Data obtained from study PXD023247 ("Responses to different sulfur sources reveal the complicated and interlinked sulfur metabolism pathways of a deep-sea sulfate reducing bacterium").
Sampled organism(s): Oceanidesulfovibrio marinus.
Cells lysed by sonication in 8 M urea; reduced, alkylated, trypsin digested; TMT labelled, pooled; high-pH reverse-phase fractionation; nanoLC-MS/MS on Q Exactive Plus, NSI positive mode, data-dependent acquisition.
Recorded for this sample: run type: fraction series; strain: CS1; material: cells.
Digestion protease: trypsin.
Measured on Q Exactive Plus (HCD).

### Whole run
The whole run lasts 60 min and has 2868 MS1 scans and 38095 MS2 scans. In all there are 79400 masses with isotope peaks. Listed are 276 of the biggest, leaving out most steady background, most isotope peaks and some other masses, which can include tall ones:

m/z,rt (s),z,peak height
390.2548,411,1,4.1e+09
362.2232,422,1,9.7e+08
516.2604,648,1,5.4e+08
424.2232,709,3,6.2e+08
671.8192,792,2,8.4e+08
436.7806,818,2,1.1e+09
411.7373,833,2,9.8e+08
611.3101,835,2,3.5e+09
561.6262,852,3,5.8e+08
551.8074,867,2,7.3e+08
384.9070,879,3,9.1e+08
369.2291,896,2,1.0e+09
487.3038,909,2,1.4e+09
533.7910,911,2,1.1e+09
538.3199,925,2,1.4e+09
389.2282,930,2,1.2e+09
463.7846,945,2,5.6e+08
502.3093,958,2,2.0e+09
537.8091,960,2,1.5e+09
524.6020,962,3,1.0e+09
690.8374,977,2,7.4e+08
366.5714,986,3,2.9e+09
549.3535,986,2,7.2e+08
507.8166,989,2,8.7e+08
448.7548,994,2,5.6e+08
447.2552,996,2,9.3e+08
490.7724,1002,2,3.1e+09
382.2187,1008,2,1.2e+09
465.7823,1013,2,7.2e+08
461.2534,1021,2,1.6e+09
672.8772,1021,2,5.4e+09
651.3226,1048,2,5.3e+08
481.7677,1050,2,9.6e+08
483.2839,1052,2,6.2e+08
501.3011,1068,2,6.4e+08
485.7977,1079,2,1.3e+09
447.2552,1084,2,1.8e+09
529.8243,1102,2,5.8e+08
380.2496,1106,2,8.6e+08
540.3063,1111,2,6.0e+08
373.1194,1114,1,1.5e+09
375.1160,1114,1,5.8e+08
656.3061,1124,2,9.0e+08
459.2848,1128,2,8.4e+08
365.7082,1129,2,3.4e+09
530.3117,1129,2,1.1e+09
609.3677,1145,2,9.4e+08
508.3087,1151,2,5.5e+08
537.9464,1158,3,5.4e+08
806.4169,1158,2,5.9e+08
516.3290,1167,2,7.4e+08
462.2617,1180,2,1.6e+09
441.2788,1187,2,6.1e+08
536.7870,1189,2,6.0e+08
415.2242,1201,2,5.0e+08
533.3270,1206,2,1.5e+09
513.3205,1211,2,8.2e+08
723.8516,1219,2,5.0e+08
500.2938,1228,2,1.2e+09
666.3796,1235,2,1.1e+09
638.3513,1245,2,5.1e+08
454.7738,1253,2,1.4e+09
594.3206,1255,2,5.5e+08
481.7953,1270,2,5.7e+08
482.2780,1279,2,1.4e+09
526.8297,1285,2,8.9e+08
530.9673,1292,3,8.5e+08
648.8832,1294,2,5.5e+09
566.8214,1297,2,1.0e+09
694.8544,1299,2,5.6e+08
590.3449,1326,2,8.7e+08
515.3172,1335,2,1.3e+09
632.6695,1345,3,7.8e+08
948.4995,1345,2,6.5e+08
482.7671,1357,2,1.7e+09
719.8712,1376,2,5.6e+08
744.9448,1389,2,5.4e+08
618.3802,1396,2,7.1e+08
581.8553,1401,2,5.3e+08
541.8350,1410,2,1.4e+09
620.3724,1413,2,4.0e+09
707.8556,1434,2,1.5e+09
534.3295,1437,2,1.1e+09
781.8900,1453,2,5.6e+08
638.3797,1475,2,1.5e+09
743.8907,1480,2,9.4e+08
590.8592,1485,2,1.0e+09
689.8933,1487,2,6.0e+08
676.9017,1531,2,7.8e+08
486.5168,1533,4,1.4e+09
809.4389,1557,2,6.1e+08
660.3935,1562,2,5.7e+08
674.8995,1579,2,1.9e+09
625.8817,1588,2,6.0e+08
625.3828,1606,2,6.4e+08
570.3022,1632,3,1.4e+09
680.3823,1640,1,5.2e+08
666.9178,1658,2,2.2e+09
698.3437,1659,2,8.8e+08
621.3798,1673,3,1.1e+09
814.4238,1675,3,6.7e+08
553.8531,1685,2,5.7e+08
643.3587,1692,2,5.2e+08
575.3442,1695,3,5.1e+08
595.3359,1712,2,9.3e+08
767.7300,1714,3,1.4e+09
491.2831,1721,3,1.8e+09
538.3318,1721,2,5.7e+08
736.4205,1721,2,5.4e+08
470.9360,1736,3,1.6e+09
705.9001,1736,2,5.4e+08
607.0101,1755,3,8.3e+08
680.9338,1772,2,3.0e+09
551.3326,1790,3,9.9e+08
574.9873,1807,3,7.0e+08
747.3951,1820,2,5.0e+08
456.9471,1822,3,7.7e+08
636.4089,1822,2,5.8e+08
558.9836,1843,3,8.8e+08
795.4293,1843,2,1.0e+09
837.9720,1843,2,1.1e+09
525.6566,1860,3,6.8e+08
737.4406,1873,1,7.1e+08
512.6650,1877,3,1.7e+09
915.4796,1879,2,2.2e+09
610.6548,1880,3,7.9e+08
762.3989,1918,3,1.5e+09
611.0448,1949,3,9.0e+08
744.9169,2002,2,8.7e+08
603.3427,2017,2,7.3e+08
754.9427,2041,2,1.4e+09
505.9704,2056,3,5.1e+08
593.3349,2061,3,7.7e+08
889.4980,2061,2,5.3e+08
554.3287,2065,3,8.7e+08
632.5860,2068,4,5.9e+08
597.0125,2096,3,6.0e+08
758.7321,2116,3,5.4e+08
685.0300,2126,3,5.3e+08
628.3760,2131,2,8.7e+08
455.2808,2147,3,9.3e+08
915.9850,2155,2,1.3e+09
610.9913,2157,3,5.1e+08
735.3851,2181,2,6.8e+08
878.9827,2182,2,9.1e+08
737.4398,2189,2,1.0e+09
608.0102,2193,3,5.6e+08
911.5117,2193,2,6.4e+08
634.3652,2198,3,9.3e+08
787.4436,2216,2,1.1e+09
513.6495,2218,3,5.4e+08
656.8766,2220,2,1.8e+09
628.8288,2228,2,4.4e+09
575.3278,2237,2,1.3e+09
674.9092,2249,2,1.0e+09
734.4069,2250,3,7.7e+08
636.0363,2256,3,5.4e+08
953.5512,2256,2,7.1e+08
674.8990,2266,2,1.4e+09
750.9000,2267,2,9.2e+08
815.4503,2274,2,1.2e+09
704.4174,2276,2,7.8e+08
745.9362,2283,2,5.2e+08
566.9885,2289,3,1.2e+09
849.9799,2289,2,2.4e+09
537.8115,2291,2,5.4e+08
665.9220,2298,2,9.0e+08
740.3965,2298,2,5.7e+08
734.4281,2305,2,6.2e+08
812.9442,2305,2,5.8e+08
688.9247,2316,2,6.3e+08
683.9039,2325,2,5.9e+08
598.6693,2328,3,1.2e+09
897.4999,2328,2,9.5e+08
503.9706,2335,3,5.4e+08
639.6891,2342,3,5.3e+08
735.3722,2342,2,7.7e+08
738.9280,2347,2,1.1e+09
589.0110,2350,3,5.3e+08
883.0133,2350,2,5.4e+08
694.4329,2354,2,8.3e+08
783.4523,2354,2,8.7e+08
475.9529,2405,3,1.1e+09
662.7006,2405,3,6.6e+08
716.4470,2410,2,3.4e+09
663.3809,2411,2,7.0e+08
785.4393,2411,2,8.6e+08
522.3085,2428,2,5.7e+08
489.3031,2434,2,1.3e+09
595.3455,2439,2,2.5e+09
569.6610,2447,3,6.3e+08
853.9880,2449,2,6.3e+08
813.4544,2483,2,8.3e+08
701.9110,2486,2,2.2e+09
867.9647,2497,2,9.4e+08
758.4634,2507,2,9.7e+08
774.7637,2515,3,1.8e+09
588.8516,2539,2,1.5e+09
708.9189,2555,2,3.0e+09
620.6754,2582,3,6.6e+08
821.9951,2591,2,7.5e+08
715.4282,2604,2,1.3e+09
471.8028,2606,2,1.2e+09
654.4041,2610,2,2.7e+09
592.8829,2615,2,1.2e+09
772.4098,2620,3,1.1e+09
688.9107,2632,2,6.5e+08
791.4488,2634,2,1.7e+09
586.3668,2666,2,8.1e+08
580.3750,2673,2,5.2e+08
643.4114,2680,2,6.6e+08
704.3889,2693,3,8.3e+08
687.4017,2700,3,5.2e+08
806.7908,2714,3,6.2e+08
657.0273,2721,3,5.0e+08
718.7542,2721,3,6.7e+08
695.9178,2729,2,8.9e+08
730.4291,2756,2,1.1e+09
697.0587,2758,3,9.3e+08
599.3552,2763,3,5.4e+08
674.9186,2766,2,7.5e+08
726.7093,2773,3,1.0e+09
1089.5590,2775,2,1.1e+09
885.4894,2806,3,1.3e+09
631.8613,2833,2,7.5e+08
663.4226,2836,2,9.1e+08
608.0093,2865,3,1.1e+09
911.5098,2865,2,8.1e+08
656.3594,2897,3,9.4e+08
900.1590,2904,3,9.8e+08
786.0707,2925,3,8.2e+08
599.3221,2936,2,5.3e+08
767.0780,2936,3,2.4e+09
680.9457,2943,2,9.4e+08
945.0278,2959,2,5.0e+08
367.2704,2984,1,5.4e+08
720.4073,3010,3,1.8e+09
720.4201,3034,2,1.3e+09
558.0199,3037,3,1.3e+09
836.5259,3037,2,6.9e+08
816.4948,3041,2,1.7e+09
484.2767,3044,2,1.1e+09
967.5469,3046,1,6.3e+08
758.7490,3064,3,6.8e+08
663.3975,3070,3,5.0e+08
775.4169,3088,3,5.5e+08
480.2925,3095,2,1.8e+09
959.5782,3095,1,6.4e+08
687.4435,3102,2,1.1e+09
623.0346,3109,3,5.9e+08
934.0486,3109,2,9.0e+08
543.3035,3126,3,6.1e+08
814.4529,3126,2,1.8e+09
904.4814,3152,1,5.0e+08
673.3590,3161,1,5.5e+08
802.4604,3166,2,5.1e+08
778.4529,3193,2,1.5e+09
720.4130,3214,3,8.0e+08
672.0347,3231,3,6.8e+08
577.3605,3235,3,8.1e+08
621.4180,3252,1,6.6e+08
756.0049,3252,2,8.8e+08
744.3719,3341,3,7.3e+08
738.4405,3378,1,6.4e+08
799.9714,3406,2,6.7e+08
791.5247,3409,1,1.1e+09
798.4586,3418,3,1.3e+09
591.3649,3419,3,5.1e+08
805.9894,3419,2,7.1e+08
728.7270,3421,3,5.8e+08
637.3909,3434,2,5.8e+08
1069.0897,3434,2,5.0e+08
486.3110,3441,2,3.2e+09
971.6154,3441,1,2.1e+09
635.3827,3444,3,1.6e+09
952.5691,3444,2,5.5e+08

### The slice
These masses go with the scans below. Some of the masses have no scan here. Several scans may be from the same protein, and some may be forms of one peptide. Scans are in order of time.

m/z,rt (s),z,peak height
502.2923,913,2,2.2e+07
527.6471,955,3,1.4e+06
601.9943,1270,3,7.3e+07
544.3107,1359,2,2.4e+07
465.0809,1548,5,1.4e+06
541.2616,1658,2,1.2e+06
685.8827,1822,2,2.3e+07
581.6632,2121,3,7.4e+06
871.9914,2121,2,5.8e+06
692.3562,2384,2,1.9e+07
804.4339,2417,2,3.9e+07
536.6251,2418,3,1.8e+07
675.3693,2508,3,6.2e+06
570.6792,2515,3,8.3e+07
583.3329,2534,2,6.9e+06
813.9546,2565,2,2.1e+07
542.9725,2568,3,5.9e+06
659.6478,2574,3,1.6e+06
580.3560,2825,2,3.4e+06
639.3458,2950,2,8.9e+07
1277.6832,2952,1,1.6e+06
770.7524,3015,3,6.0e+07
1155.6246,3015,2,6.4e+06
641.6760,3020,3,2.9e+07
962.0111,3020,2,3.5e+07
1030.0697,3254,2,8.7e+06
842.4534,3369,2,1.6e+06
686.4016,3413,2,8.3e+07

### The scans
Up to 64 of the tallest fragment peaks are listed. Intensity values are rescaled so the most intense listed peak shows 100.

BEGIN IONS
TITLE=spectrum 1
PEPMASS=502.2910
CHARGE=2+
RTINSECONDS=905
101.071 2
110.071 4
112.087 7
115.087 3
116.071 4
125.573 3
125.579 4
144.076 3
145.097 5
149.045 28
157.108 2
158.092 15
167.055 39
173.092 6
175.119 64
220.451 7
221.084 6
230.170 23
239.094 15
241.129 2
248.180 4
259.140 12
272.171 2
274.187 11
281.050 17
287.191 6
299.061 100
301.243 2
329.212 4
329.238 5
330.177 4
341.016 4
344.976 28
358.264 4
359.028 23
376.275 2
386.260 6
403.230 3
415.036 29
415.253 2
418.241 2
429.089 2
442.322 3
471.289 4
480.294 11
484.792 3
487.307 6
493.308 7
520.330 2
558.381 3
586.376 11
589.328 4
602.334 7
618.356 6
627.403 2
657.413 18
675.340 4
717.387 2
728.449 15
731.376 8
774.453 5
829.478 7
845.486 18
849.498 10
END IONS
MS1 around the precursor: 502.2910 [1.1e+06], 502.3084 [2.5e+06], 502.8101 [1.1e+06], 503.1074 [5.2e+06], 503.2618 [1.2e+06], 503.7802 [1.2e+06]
Assignment: (tmt)-VLGQSDR
Match confidence: 95%
Explained peaks:
Q immonium 101.07
R-NH3 immonium 112.09
y(1)-H2O 157.11
y(1)-NH3 158.09
y(1) 175.12
whole tag 230.17
a(1) 301.24
b(1) 329.24
b(2) 442.32
b(4) 627.40
y(6) 675.34
Apparently also in the isolation window: (tmt)-GVTVAATR, 2+, precursor 502.31. Ions: b(2) 386.26, y(4) 418.24, b(3) 487.31, b(4) 586.38, y(6) 618.36, b(5) 657.41, b(6) 728.45

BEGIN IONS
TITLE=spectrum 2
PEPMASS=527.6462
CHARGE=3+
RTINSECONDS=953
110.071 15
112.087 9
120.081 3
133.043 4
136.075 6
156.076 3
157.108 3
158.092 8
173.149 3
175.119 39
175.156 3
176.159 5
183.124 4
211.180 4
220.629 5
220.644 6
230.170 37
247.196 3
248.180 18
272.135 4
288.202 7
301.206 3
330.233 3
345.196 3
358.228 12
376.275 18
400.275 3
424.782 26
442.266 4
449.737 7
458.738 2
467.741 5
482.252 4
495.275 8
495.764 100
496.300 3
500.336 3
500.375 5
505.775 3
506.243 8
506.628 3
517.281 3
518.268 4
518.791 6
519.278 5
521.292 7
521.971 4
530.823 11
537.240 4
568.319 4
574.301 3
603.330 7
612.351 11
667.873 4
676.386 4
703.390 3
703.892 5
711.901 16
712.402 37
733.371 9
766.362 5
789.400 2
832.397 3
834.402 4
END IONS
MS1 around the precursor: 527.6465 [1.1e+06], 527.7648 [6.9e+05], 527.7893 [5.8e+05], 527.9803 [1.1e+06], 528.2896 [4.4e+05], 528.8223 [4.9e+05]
Assignment: (tmt)-QYPDK(tmt)DK(tmt)
Match confidence: 95%
Explained peaks:
Y immonium 136.08
whole tag 230.17
a(1) 330.23
b(1) 358.23
y(1) 376.28
y(3)++ 424.78
b(2) 521.29
p-NH3+++ 521.97
y(5)++ 530.82
b(6)++ 603.33
y(6)++ 612.35
b(4) 733.37

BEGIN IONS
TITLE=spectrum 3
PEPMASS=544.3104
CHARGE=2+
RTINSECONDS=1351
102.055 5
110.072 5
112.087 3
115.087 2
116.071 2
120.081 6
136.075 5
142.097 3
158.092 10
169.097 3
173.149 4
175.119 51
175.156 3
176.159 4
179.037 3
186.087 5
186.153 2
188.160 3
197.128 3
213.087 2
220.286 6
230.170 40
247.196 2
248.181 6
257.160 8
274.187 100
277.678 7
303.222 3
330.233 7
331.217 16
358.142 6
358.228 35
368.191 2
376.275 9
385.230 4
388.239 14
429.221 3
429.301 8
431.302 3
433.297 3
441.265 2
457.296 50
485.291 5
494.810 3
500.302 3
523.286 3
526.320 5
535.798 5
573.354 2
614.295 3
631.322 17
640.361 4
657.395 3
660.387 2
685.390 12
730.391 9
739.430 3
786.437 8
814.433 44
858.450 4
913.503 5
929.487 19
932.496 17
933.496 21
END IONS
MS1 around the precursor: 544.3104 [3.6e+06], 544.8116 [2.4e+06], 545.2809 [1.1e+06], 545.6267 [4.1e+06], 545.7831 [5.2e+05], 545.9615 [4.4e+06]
Assignment: (tmt)-QVPMEVR
Match confidence: 95%
Explained peaks:
E immonium 102.06
R-NH3 immonium 112.09
y(1)-NH3 158.09
y(1) 175.12
internal VP 197.13
whole tag 230.17
y(2)-NH3 257.16
y(2) 274.19
a(1) 330.23
internal PME 358.14
b(1) 358.23
a(2) 429.30
b(2) 457.30
p-NH3++ 535.80
y(5)-NH3 614.30
y(5) 631.32
a(4) 657.40
b(4) 685.39
y(6) 730.39
a(5) 786.44
b(5) 814.43
b(6) 913.50

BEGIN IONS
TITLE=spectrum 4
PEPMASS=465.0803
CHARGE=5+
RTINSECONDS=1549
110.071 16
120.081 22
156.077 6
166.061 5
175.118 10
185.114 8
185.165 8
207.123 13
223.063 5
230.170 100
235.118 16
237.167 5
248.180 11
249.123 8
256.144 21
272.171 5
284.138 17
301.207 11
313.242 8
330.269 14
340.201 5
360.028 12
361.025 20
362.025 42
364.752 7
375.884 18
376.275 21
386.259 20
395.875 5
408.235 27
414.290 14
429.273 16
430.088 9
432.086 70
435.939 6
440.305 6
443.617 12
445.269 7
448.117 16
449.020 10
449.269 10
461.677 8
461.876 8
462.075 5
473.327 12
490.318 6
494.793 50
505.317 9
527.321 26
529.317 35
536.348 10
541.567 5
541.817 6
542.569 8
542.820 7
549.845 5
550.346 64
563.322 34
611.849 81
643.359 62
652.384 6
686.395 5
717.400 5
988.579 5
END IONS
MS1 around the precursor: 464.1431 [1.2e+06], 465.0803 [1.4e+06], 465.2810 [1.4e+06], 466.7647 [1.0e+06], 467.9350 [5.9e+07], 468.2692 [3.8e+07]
Assignment: (tmt)-ALDNVK(tmt)PHMEVK(tmt)PR
Match confidence: 99%
Explained peaks:
H immonium 110.07
y(1) 175.12
internal PH-CO 207.12
whole tag 230.17
internal PH 235.12
y(2) 272.17
b(1) 301.21
y(4)++ 364.75
y(7)+++ 375.88
y(8)+++ 408.24
b(2) 414.29
y(5)++ 429.27
b(8)+++ 445.27
p-NH3^5 461.68
p-NH3^5 M+1 461.88
p-NH3^5 M+2 462.08
y(6)++ 494.79
y(9)+++ 527.32
b(3) 529.32
b(6)++ 550.35
y(7)++ 563.32
y(8)++ 611.85
b(4) 643.36
y(6) 988.58

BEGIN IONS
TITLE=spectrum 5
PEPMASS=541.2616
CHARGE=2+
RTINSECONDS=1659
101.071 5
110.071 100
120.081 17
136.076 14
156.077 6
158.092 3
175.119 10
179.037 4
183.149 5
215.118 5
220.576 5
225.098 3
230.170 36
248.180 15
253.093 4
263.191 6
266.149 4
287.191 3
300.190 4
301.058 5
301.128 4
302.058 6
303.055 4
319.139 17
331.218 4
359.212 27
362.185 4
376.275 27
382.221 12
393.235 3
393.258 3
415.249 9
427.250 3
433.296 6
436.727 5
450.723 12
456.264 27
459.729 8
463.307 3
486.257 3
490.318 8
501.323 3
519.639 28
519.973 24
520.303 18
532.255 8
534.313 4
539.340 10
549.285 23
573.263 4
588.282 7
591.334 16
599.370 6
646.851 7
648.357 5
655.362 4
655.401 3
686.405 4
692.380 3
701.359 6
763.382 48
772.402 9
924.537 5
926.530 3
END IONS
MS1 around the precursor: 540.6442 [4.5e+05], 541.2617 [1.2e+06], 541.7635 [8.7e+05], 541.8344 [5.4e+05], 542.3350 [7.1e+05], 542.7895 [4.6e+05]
Assignment: none found

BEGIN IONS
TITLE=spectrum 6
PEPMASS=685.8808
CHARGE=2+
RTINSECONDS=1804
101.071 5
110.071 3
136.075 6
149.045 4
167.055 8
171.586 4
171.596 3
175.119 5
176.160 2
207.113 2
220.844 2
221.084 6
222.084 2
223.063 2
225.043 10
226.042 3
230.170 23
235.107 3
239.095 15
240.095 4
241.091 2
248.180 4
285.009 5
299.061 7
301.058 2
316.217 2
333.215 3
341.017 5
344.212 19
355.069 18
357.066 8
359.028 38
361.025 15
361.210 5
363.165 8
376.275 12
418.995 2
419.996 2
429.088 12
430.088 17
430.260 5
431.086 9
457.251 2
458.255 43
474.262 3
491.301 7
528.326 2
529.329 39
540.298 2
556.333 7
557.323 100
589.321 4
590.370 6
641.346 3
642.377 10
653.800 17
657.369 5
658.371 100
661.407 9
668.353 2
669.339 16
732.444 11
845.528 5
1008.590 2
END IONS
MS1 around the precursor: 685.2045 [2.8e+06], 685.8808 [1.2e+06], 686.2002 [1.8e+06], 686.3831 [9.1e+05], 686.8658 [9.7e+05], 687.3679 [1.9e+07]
Assignment: YAQYLAAVDK(tmt)
Match confidence: 90%
Explained peaks:
Q immonium 101.07
Y immonium 136.08
a(2) 207.11
whole tag 230.17
b(2) 235.11
b(3) 363.17
y(1) 376.28
y(2) 491.30
y(3) 590.37
y(4) 661.41
y(5) 732.44
y(6) 845.53
y(7) 1008.59

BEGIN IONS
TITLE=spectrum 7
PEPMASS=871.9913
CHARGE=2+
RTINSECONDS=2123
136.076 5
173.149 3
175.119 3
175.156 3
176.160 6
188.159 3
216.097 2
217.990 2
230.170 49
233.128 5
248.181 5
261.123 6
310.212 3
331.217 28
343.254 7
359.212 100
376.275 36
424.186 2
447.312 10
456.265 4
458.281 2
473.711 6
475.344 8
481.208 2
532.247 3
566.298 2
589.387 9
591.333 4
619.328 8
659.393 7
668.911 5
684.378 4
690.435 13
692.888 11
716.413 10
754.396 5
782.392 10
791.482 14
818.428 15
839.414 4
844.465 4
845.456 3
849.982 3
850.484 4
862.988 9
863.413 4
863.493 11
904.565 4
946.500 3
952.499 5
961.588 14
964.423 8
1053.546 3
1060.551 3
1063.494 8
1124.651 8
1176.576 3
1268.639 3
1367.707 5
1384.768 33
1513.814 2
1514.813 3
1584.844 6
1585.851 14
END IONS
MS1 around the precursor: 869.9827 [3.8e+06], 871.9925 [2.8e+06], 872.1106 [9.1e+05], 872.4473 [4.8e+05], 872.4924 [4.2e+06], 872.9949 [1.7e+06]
Assignment: (tmt)-EPYYGLTTNVK(tmt)
Match confidence: 99%
Explained peaks:
Y immonium 136.08
internal TN 216.10
whole tag 230.17
internal PY-CO 233.13
internal PY 261.12
a(1) 331.22
b(1) 359.21
y(1) 376.28
internal PYY 424.19
b(2) 456.27
y(2) 475.34
internal PYYG 481.21
y(3) 589.39
a(3) 591.33
b(3) 619.33
y(10)-NH3++ 684.38
y(4) 690.44
y(10)++ 692.89
a(4) 754.40
b(4) 782.39
y(5) 791.48
b(5) 839.41
p-H2O++ 862.99
p-H2O++ M+1 863.49
y(6) 904.57
b(6) 952.50
y(7) 961.59
b(7) 1053.55
y(8) 1124.65
b(9) 1268.64
b(10) 1367.71
y(10) 1384.77

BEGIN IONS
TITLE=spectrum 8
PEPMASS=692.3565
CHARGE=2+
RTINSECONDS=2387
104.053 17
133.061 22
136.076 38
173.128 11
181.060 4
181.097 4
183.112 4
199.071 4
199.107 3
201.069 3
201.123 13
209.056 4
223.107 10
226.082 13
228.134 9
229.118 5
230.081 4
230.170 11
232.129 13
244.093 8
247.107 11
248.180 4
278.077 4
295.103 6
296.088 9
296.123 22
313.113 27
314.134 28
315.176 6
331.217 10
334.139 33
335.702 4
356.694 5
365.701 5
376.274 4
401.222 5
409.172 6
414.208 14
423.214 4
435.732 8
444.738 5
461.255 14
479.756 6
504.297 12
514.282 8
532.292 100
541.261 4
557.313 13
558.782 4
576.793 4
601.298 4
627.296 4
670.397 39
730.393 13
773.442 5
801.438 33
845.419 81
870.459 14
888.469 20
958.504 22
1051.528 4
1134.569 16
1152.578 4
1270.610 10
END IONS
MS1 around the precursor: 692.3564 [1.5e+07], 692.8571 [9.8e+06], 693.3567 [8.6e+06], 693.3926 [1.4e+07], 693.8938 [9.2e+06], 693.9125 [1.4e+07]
Assignment: (tmt)-TPELMSYTVN
Match confidence: 99%
Explained peaks:
M immonium 104.05
y(1) 133.06
Y immonium 136.08
whole tag 230.17
y(2) 232.13
b(1) 331.22
b(3) 557.31
b(4) 670.40
a(5) 773.44
b(5) 801.44
b(6)-H2O 870.46
b(6) 888.47
b(7) 1051.53
b(8)-H2O 1134.57
b(8) 1152.58

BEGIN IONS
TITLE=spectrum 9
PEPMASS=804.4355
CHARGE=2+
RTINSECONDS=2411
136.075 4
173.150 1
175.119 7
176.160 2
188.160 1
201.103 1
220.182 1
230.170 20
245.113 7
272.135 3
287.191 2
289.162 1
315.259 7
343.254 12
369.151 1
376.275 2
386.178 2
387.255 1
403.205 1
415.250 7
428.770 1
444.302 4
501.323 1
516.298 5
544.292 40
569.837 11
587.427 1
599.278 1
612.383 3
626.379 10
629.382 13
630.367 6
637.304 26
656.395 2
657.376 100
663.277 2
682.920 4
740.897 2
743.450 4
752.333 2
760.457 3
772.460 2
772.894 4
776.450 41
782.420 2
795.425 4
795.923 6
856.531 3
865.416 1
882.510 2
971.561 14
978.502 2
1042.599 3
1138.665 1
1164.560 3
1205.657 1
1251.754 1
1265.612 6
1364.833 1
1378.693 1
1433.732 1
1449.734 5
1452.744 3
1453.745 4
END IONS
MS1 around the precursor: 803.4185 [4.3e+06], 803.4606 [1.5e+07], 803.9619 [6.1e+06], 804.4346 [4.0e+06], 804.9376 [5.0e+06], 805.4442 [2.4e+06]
Assignment: (tmt)-LTGELLDAYNNR
Match confidence: 99%
Explained peaks:
Y immonium 136.08
y(1) 175.12
whole tag 230.17
y(2)-NH3 272.14
y(2) 289.16
a(1) 315.26
b(1) 343.25
y(3)-NH3 386.18
y(3) 403.21
b(2) 444.30
b(3) 501.32
b(4) 630.37
y(5) 637.30
b(5) 743.45
y(6) 752.33
p-H2O++ 795.43
p-NH3++ 795.92
b(6) 856.53
y(7) 865.42
b(7) 971.56
y(8) 978.50
b(8) 1042.60
y(10) 1164.56
b(9) 1205.66
y(11) 1265.61

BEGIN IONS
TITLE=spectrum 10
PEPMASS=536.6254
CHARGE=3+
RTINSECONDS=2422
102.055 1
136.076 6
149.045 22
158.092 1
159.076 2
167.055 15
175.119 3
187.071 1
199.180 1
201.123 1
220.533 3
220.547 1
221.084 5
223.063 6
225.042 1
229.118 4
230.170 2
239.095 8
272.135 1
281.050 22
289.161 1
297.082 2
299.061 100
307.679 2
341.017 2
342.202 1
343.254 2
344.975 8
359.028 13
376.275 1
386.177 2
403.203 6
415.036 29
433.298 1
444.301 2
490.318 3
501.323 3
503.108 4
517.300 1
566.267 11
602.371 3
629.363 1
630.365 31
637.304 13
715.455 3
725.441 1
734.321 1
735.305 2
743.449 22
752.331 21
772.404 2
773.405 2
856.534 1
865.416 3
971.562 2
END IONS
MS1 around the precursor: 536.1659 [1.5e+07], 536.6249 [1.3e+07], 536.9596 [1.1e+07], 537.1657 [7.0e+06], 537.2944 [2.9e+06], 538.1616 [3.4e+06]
The same neutral mass as scan 9, at another charge and at about the same time. The peaks in common include scan 9's b(6), b(7), y(1), y(2), y(3), y(5), y(6) and y(7).
Assignment: (tmt)-LTGELLDAYNNR
Match confidence: 99%
Explained peaks:
E immonium 102.06
Y immonium 136.08
y(1)-NH3 158.09
y(1) 175.12
whole tag 230.17
y(2)-NH3 272.14
y(2) 289.16
internal LLD 342.20
b(1) 343.25
y(3)-NH3 386.18
y(3) 403.20
b(2) 444.30
b(3) 501.32
y(4) 566.27
a(4) 602.37
b(4) 630.37
y(5) 637.30
a(5) 715.46
b(5)-H2O 725.44
y(6)-H2O 734.32
y(6)-NH3 735.31
b(5) 743.45
y(6) 752.33
b(6) 856.53
y(7) 865.42
b(7) 971.56

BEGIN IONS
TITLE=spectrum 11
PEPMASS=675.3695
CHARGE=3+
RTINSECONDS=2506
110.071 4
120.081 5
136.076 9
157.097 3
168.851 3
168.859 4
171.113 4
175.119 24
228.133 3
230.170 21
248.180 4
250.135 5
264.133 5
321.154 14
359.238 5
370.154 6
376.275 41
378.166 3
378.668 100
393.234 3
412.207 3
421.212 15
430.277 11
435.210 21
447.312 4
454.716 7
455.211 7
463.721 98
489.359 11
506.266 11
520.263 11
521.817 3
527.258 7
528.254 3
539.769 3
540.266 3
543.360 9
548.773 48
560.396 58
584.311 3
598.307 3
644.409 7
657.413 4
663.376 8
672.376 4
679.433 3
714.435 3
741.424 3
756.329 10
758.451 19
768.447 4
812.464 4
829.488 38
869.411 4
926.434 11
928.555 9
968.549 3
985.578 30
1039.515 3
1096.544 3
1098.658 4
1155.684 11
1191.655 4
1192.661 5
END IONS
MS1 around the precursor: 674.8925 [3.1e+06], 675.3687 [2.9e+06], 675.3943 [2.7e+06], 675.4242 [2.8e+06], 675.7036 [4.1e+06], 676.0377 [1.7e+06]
Assignment: (tmt)-C(cam)HNDLGLGVANTLAAIR
Match confidence: 99%
Explained peaks:
H immonium 110.07
internal GV 157.10
internal LG 171.11
y(1) 175.12
internal GLG 228.13
whole tag 230.17
b(2)++ 264.13
b(3)++ 321.15
y(3) 359.24
b(4)-NH3++ 370.15
b(4)++ 378.67
y(4) 430.28
b(5)++ 435.21
b(6)-H2O++ 454.72
b(6)-NH3++ 455.21
b(6)++ 463.72
b(7)++ 520.26
b(2) 527.26
b(8)-H2O++ 539.77
b(8)-H2O++ M+1 540.27
y(5) 543.36
b(8)++ 548.77
b(9)++ 598.31
y(6) 644.41
y(7)-NH3 741.42
b(4) 756.33
y(7) 758.45
y(8)-NH3 812.46
y(8) 829.49
b(5) 869.41
b(6) 926.43
y(9) 928.56
y(10)-NH3 968.55
y(10) 985.58
b(7) 1039.52
b(8) 1096.54
y(11) 1098.66
y(12) 1155.68

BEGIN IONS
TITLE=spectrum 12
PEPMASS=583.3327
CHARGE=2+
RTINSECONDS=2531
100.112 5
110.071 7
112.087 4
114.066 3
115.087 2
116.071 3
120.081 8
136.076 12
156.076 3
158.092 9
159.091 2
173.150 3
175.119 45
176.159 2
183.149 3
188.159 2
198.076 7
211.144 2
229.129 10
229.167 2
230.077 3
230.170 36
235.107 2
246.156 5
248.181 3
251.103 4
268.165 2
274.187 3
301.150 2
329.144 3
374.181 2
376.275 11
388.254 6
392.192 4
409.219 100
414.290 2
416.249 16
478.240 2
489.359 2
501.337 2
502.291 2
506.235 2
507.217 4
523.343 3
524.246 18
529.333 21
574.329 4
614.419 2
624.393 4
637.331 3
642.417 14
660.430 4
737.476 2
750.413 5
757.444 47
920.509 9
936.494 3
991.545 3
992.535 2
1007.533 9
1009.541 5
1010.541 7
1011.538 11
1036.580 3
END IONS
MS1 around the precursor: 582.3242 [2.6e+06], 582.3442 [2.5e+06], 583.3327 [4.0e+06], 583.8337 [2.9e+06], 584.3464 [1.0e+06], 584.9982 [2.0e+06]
Assignment: (tmt)-WLIN(deam)YAR
Match confidence: 99%
Explained peaks:
R-NH3 immonium 112.09
Y immonium 136.08
y(1)-NH3 158.09
W immonium 159.09
y(1) 175.12
y(2)-NH3 229.13
whole tag 230.17
internal YA 235.11
y(2) 246.16
a(1) 388.25
y(3)-NH3 392.19
y(3) 409.22
b(1) 416.25
a(2) 501.34
y(4)-H2O 506.24
y(4)-NH3 507.22
y(4) 524.25
b(2) 529.33
p-H2O++ 574.33
a(3) 614.42
y(5) 637.33
b(3) 642.42
y(6) 750.41
b(4) 757.44
b(5) 920.51
b(6) 991.55

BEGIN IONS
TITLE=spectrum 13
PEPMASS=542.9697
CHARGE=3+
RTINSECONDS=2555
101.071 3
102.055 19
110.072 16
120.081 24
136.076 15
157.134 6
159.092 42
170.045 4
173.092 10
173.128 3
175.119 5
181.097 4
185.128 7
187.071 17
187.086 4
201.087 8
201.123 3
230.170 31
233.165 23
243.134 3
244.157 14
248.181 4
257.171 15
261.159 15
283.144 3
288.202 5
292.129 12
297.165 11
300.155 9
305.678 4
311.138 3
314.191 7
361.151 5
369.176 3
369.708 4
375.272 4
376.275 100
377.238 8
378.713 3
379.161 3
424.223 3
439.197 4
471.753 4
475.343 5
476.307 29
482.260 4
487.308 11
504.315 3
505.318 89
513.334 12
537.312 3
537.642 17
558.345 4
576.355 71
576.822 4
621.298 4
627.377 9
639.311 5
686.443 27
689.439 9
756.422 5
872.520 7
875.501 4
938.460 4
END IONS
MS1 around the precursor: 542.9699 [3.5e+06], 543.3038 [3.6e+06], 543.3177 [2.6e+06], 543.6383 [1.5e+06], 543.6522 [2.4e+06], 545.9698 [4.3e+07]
Assignment: IFYQSLGELAEK(tmt)
Match confidence: 99%
Explained peaks:
Q immonium 101.07
E immonium 102.06
F immonium 120.08
Y immonium 136.08
internal LA-CO 157.13
internal AE-CO 173.09
internal SL-CO 173.13
internal LA 185.13
internal GE 187.07
internal AE 201.09
internal SL 201.12
whole tag 230.17
a(2) 233.17
internal EL 243.13
y(2)-H2O++ 244.16
b(2) 261.16
internal FY-CO 283.14
internal YQ 292.13
internal LGE 300.16
internal FY 311.14
internal YQS-H2O 361.15
y(1) 376.28
internal YQS 379.16
b(3) 424.22
internal FYQ 439.20
y(2)-H2O 487.31
y(2) 505.32
y(3)-H2O 558.35
y(3) 576.36
b(5)-H2O 621.30
b(5) 639.31
y(4) 689.44
y(6) 875.50
b(8) 938.46

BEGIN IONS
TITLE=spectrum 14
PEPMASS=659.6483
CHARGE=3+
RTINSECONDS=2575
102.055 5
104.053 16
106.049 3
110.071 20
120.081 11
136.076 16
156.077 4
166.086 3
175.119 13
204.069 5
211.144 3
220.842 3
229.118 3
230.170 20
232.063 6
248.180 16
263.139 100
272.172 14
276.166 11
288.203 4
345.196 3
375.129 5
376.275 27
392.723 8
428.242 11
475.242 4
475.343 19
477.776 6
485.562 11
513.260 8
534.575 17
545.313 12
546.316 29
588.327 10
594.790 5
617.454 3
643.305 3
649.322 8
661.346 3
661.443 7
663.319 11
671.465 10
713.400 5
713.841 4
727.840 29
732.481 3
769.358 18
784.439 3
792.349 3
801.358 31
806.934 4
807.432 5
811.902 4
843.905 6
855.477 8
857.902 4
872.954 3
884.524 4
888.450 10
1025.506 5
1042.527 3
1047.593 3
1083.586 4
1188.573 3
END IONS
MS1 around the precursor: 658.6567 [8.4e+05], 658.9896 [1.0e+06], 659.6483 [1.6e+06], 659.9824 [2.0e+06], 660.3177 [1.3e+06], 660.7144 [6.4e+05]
Assignment: (tmt)-DVTDLDHYHEM(ox)LPF
Match confidence: 99%
Explained peaks:
E immonium 102.06
M immonium 104.05
H immonium 110.07
F immonium 120.08
Y immonium 136.08
y(1) 166.09
internal LP 211.14
internal DL 229.12
whole tag 230.17
y(2) 263.14
b(1) 345.20
b(7)++ 513.26
b(3) 545.31
b(8)++ 594.79
b(9)++ 663.32
b(10)++ 727.84
b(11)-H2O++ 792.35
b(11)++ 801.36
b(12)++ 857.90
b(6) 888.45
b(7) 1025.51
b(8) 1188.57

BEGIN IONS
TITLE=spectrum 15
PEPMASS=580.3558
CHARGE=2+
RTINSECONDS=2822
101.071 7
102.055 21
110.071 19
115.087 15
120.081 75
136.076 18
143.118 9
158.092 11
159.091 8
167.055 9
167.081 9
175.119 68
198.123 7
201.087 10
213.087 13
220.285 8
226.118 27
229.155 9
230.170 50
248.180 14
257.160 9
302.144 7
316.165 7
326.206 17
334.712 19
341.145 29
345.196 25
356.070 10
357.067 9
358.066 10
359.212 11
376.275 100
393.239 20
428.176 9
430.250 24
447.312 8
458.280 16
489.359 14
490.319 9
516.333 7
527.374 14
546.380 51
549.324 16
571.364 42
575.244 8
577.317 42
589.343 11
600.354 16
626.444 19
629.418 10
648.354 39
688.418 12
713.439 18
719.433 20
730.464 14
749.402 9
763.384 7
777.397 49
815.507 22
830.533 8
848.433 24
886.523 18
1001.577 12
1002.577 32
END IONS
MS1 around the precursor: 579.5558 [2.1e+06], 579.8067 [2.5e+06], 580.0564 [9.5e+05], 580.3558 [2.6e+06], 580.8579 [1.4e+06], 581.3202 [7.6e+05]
Assignment: (tmt)-DILPFAVR
Match confidence: 98%
Explained peaks:
F immonium 120.08
y(1)-NH3 158.09
y(1) 175.12
whole tag 230.17
y(2)-NH3 257.16
internal PFA 316.17
b(1) 345.20
b(2) 458.28
b(3) 571.36
y(5) 589.34
y(7) 815.51
b(6) 886.52
Apparently also in the isolation window: (tmt)-EAFAEAPQDSFVTM(ox)GIK(tmt), 4+, precursor 579.56. Ions: y(1) 376.28, b(2) 430.25, y(2) 489.36, y(3) 546.38, b(3) 577.32, b(4) 648.35, b(5) 777.40, b(6) 848.43

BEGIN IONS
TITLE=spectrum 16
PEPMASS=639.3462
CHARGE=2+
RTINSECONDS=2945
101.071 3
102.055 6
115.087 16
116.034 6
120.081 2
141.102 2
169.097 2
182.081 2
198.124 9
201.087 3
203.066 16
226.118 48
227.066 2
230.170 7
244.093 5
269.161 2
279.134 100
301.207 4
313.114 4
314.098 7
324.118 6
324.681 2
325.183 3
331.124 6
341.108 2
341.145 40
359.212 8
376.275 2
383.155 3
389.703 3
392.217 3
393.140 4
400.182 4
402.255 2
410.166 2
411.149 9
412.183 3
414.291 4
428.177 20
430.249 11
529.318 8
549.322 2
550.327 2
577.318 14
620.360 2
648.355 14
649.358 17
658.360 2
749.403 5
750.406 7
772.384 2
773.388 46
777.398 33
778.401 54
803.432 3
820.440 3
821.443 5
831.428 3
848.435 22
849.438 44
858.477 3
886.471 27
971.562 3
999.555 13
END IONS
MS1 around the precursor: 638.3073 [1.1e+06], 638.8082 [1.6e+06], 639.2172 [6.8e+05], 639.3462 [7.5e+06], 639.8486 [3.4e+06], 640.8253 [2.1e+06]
Assignment: (tmt)-AIDEDILPY
Match confidence: 99%
Explained peaks:
E immonium 102.06
y(1) 182.08
whole tag 230.17
y(2) 279.13
b(1) 301.21
y(3) 392.22
b(2) 414.29
b(3) 529.32
b(4) 658.36
b(5) 773.39
a(6) 858.48
b(6) 886.47
a(7) 971.56
b(7) 999.56

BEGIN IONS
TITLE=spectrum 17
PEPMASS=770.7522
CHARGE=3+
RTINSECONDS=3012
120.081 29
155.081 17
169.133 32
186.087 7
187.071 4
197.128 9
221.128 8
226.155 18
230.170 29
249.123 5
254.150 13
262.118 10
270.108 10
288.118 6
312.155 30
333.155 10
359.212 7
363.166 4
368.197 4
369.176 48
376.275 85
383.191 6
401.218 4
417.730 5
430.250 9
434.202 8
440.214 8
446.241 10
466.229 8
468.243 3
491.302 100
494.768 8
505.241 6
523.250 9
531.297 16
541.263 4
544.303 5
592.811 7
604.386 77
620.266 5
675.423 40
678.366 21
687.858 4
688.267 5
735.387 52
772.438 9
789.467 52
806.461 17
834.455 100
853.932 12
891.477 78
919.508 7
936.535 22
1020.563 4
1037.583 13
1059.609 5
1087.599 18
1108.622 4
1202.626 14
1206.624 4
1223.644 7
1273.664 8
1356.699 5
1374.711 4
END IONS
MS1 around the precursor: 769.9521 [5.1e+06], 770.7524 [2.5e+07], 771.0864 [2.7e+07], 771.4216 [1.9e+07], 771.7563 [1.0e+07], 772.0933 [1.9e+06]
Assignment: (tmt)-EATFGVGPVDATFNAIDK(tmt)
Match confidence: 99%
Explained peaks:
F immonium 120.08
internal GP 155.08
internal PV-CO 169.13
internal NA 186.09
internal DA 187.07
internal PV 197.13
internal TF-CO 221.13
whole tag 230.17
internal TF 249.12
internal VGP 254.15
internal FN 262.12
internal DAT-H2O 270.11
internal DAT 288.12
internal PVD 312.16
internal FNA 333.16
b(1) 359.21
internal TFN 363.17
internal GPVD 369.18
y(1) 376.28
internal PVDA 383.19
b(2) 430.25
internal ATFN 434.20
internal FNAI 446.24
y(2) 491.30
b(3) 531.30
y(3) 604.39
y(4) 675.42
b(4) 678.37
b(5) 735.39
y(5)-NH3 772.44
y(5) 789.47
a(6) 806.46
b(6) 834.46
b(7) 891.48
y(6)-NH3 919.51
y(6) 936.54
y(7)-NH3 1020.56
y(7) 1037.58
a(9) 1059.61
b(9) 1087.60
y(8) 1108.62
b(10) 1202.63
y(9)-NH3 1206.62
y(9) 1223.64
b(11) 1273.66
b(12)-H2O 1356.70
b(12) 1374.71

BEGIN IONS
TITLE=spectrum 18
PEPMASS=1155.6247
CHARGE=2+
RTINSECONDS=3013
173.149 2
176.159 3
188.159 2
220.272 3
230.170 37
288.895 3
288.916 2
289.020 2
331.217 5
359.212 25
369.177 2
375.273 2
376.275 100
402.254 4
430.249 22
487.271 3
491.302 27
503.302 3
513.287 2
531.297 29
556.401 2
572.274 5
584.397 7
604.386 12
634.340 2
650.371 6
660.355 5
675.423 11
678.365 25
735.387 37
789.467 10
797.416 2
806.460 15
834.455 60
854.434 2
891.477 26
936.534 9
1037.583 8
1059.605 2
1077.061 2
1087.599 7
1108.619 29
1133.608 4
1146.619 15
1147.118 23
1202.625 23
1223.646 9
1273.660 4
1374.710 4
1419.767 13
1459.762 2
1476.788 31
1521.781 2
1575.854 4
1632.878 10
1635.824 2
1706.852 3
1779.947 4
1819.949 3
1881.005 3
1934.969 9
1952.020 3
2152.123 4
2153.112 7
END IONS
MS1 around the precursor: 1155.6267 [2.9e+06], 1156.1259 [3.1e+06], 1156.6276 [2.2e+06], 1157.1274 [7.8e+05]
The same neutral mass as scan 17, at another charge and at about the same time. Shared peaks include that scan's y(2), y(3), y(4), y(5), y(6), y(7), y(8) and y(9).
Assignment: (tmt)-EATFGVGPVDATFNAIDK(tmt)
Match confidence: 99%
Explained peaks:
whole tag 230.17
a(1) 331.22
b(1) 359.21
internal GPVD 369.18
y(1) 376.28
a(2) 402.25
b(2) 430.25
y(2) 491.30
a(3) 503.30
b(3)-H2O 513.29
b(3) 531.30
y(3) 604.39
a(4) 650.37
b(4)-H2O 660.36
y(4) 675.42
b(4) 678.37
b(5) 735.39
y(5) 789.47
a(6) 806.46
b(6) 834.46
b(7) 891.48
y(6) 936.53
y(7) 1037.58
a(9) 1059.61
b(9) 1087.60
y(8) 1108.62
p-H2O++ 1146.62
p-NH3++ 1147.12
b(10) 1202.63
y(9) 1223.65
b(11) 1273.66
b(12) 1374.71
y(11) 1419.77
y(12)-NH3 1459.76
y(12) 1476.79
b(13) 1521.78
y(13) 1575.85
y(14) 1632.88
b(14) 1635.82
b(15) 1706.85
y(15) 1779.95
b(16) 1819.95
y(16) 1881.01
b(17) 1934.97
y(17) 1952.02

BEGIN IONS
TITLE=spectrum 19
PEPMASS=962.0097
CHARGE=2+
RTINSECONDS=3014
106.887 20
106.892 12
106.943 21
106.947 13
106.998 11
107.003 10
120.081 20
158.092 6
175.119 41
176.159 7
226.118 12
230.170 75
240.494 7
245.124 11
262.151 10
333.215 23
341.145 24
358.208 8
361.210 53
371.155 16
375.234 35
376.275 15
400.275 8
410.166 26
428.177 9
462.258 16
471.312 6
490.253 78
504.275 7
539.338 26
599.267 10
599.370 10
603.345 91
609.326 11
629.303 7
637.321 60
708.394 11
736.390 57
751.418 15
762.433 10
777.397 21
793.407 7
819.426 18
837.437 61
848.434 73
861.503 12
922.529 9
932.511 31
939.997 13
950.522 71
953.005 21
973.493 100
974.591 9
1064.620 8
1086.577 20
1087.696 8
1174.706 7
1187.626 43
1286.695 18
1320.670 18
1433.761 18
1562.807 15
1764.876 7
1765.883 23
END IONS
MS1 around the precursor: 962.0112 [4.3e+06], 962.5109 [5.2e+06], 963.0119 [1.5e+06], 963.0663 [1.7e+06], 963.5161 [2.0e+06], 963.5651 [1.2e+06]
Assignment: (tmt)-MEFVTLPGTDVELSR
Match confidence: 99%
Explained peaks:
F immonium 120.08
y(1)-NH3 158.09
y(1) 175.12
whole tag 230.17
y(2)-NH3 245.12
y(2) 262.15
a(1) 333.22
y(3)-NH3 358.21
b(1) 361.21
internal PGTD 371.16
y(3) 375.23
a(2) 462.26
b(2) 490.25
y(4) 504.28
internal PGTDVE 599.27
y(5) 603.35
a(3) 609.33
b(3) 637.32
a(4) 708.39
b(4) 736.39
y(7) 819.43
b(5) 837.44
a(6) 922.53
b(6)-H2O 932.51
b(6) 950.52
p-H2O++ 953.01
y(9) 973.49
y(10) 1086.58
y(11) 1187.63
y(12) 1286.70
b(10) 1320.67
y(13) 1433.76
y(14) 1562.81

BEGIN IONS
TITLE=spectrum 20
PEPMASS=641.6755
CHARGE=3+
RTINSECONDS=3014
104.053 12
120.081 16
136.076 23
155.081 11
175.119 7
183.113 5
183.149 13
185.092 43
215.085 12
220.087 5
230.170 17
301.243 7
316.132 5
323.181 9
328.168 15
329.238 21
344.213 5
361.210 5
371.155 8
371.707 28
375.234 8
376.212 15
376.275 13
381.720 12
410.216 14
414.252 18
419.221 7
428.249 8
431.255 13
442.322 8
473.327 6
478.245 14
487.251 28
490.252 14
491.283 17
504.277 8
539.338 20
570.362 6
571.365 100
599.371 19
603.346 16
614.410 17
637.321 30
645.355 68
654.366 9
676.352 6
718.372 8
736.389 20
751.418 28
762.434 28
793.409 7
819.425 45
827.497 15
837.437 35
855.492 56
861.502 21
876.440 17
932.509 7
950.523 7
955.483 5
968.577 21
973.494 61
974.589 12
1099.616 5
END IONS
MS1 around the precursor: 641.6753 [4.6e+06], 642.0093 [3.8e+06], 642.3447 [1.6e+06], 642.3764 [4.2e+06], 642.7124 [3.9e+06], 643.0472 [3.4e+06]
The same neutral mass as scan 19, in a different charge state and at about the same time. The peaks in common include that scan's b(5), b(6), y(1), y(3), y(4), y(5), y(7) and y(9).
Assignment: (tmt)-MEFVTLPGTDVELSR
Match confidence: 99%
Explained peaks:
M immonium 104.05
F immonium 120.08
y(1) 175.12
whole tag 230.17
b(1) 361.21
internal PGTD 371.16
y(3) 375.23
y(7)++ 410.22
y(9)-H2O++ 478.25
y(9)++ 487.25
b(2) 490.25
y(4) 504.28
y(5) 603.35
b(3) 637.32
y(6) 718.37
b(4) 736.39
y(7) 819.43
b(5) 837.44
y(8) 876.44
b(6)-H2O 932.51
b(6) 950.52
y(9)-H2O 955.48
y(9) 973.49

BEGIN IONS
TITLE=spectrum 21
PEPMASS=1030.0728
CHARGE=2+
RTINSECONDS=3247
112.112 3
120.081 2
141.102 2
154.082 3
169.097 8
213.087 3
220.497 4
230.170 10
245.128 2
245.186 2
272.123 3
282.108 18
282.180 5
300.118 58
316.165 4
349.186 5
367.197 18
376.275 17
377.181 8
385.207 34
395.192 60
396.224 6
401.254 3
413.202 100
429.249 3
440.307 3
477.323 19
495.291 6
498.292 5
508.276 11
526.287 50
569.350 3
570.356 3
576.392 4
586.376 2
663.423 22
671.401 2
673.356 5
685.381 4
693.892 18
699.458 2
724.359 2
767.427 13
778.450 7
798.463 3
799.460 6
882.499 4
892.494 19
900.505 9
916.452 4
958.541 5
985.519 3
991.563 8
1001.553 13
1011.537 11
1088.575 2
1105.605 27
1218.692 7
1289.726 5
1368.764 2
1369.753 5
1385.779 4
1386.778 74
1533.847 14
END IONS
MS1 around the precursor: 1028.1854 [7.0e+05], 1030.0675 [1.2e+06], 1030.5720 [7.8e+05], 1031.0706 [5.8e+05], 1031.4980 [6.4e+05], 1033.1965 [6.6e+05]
Assignment: no peptide assigned

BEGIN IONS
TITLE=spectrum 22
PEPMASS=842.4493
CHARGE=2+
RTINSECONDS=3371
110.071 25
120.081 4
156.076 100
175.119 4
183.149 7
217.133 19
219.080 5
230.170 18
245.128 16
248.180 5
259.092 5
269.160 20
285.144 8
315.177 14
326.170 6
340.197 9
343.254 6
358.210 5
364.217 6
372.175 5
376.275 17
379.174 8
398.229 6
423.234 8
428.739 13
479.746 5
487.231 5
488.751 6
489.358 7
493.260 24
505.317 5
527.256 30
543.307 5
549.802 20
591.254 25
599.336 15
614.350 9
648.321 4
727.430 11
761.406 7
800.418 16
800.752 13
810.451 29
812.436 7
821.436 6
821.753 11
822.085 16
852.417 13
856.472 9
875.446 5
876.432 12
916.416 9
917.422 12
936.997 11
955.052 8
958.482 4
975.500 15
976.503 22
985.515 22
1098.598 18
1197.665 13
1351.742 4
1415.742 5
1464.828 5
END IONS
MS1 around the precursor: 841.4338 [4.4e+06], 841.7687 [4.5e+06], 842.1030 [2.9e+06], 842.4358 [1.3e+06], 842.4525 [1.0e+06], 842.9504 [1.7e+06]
Assignment: (tmt)-AGNAALEELVM(ox)ALH
Match confidence: 99%
Explained peaks:
H immonium 110.07
y(1) 156.08
whole tag 230.17
y(2) 269.16
y(3) 340.20
internal LEE 372.18
y(4)-CH4SO 423.23
y(4) 487.23
b(4) 543.31
b(5) 614.35
b(6) 727.43
p-CH4SO++ 810.45
b(7) 856.47
b(8) 985.52
b(9) 1098.60
b(10) 1197.67
b(12)-CH4SO 1351.74
b(12) 1415.74
b(13)-CH4SO 1464.83

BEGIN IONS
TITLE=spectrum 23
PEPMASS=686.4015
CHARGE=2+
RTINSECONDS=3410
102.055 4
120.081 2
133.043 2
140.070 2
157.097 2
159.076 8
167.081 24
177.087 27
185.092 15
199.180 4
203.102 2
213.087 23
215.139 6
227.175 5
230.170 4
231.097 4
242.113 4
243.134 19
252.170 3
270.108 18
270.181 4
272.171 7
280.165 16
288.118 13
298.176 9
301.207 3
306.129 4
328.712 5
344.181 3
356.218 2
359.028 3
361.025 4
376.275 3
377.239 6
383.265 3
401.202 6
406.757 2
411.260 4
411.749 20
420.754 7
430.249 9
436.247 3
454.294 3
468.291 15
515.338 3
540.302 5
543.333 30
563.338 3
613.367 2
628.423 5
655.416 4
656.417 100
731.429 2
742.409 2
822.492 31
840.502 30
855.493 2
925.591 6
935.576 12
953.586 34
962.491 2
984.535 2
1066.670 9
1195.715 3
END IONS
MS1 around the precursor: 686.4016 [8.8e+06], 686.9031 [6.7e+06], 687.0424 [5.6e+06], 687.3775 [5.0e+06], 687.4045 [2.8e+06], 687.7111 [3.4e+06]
Assignment: (tmt)-AELLPSLLETG
Match confidence: 99%
Explained peaks:
E immonium 102.06
internal PS-CO 157.10
y(2)-H2O 159.08
internal PS-H2O 167.08
y(2) 177.09
internal PS 185.09
internal LL-CO 199.18
internal ET-CO 203.10
internal ET-H2O 213.09
internal EL-CO 215.14
internal LL 227.18
whole tag 230.17
internal ET 231.10
internal EL 243.13
internal LPS-H2O 280.17
y(3)-H2O 288.12
internal LPS 298.18
b(1) 301.21
y(3) 306.13
internal LET 344.18
internal ELL 356.22
y(4)-H2O 401.20
internal LLPS 411.26
b(2) 430.25
a(3) 515.34
internal PSLLE 540.30
b(3) 543.33
a(4) 628.42
b(4) 656.42
b(6)-H2O 822.49
b(6) 840.50
a(7) 925.59
b(7)-H2O 935.58
b(7) 953.59
b(8) 1066.67
b(9) 1195.72
Apparently also in the isolation window: (tmt)-FVSPAC(cam)ALEIEVLEPR, 3+, precursor 687.04. Ions: y(2) 272.17, b(3) 563.34, y(5) 613.37, b(5) 731.43, y(6) 742.41, y(7) 855.49, b(7) 962.49, y(8) 984.54

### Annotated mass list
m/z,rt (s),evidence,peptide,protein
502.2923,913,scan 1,(tmt)-VLGQSDR,Uncharacterized protein (A0A6P1ZM60)
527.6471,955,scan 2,(tmt)-QYPDK(tmt)DK(tmt),Aldo/keto reductase (A0A6P1ZMS0)
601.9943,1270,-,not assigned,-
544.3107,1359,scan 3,(tmt)-QVPMEVR,rpsG
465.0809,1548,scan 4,(tmt)-ALDNVK(tmt)PHMEVK(tmt)PR,rpsG
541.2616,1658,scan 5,not assigned,-
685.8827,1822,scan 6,YAQYLAAVDK(tmt),Aldo/keto reductase (A0A6P1ZMS0)
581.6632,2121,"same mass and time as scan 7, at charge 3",(tmt)-EPYYGLTTNVK(tmt),leuA
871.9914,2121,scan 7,(tmt)-EPYYGLTTNVK(tmt),leuA
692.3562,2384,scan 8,(tmt)-TPELMSYTVN,leuA
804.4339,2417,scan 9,(tmt)-LTGELLDAYNNR,rpsG
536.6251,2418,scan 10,(tmt)-LTGELLDAYNNR,rpsG
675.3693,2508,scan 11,(tmt)-C(cam)HNDLGLGVANTLAAIR,leuA
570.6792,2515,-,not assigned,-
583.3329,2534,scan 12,(tmt)-WLIN(deam)YAR,rpsG
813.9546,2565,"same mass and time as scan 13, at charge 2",IFYQSLGELAEK(tmt),rpsG
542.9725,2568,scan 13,IFYQSLGELAEK(tmt),rpsG
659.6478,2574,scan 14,(tmt)-DVTDLDHYHEM(ox)LPF,Uncharacterized protein (A0A6P1ZM60)
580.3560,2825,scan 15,(tmt)-DILPFAVR,Aldo/keto reductase (A0A6P1ZMS0)
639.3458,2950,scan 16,(tmt)-AIDEDILPY,Aldo/keto reductase (A0A6P1ZMS0)
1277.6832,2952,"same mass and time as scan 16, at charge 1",(tmt)-AIDEDILPY,Aldo/keto reductase (A0A6P1ZMS0)
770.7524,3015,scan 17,(tmt)-EATFGVGPVDATFNAIDK(tmt),leuA
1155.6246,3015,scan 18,(tmt)-EATFGVGPVDATFNAIDK(tmt),leuA
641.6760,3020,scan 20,(tmt)-MEFVTLPGTDVELSR,Aldo/keto reductase (A0A6P1ZMS0)
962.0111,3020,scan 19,(tmt)-MEFVTLPGTDVELSR,Aldo/keto reductase (A0A6P1ZMS0)
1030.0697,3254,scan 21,not assigned,-
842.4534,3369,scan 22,(tmt)-AGNAALEELVM(ox)ALH,leuA
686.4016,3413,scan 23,(tmt)-AELLPSLLETG,Uncharacterized protein (A0A6P1ZM60)

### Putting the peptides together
- Scans 1, 14 and 23: 3 peptides of Uncharacterized protein (DQK91_06345, A0A6P1ZM60). These scans cover residues 153-166, 264-270 and 571-581 of its 581 residues.
- Scans 2, 6, 15, 16, 19 and 20: 5 peptides of Aldo/keto reductase (DQK91_07495, A0A6P1ZMS0). These scans cover residues 1-15, 72-78, 185-193, 239-248 and 260-267 of its 329 residues.
- Scans 3, 4, 9, 10, 12 and 13: 5 peptides of Small ribosomal subunit protein uS7 (rpsG, A0A6P1ZH07). These scans cover residues 42-53, 65-78, 86-92, 103-109 and 120-131 of its 156 residues.
- Scans 7, 8, 11, 17, 18 and 22: 5 peptides of 2-isopropylmalate synthase (leuA, A0A6P1ZK87). These scans cover residues 203-219, 236-249, 252-262, 419-436 and 441-450 of its 509 residues.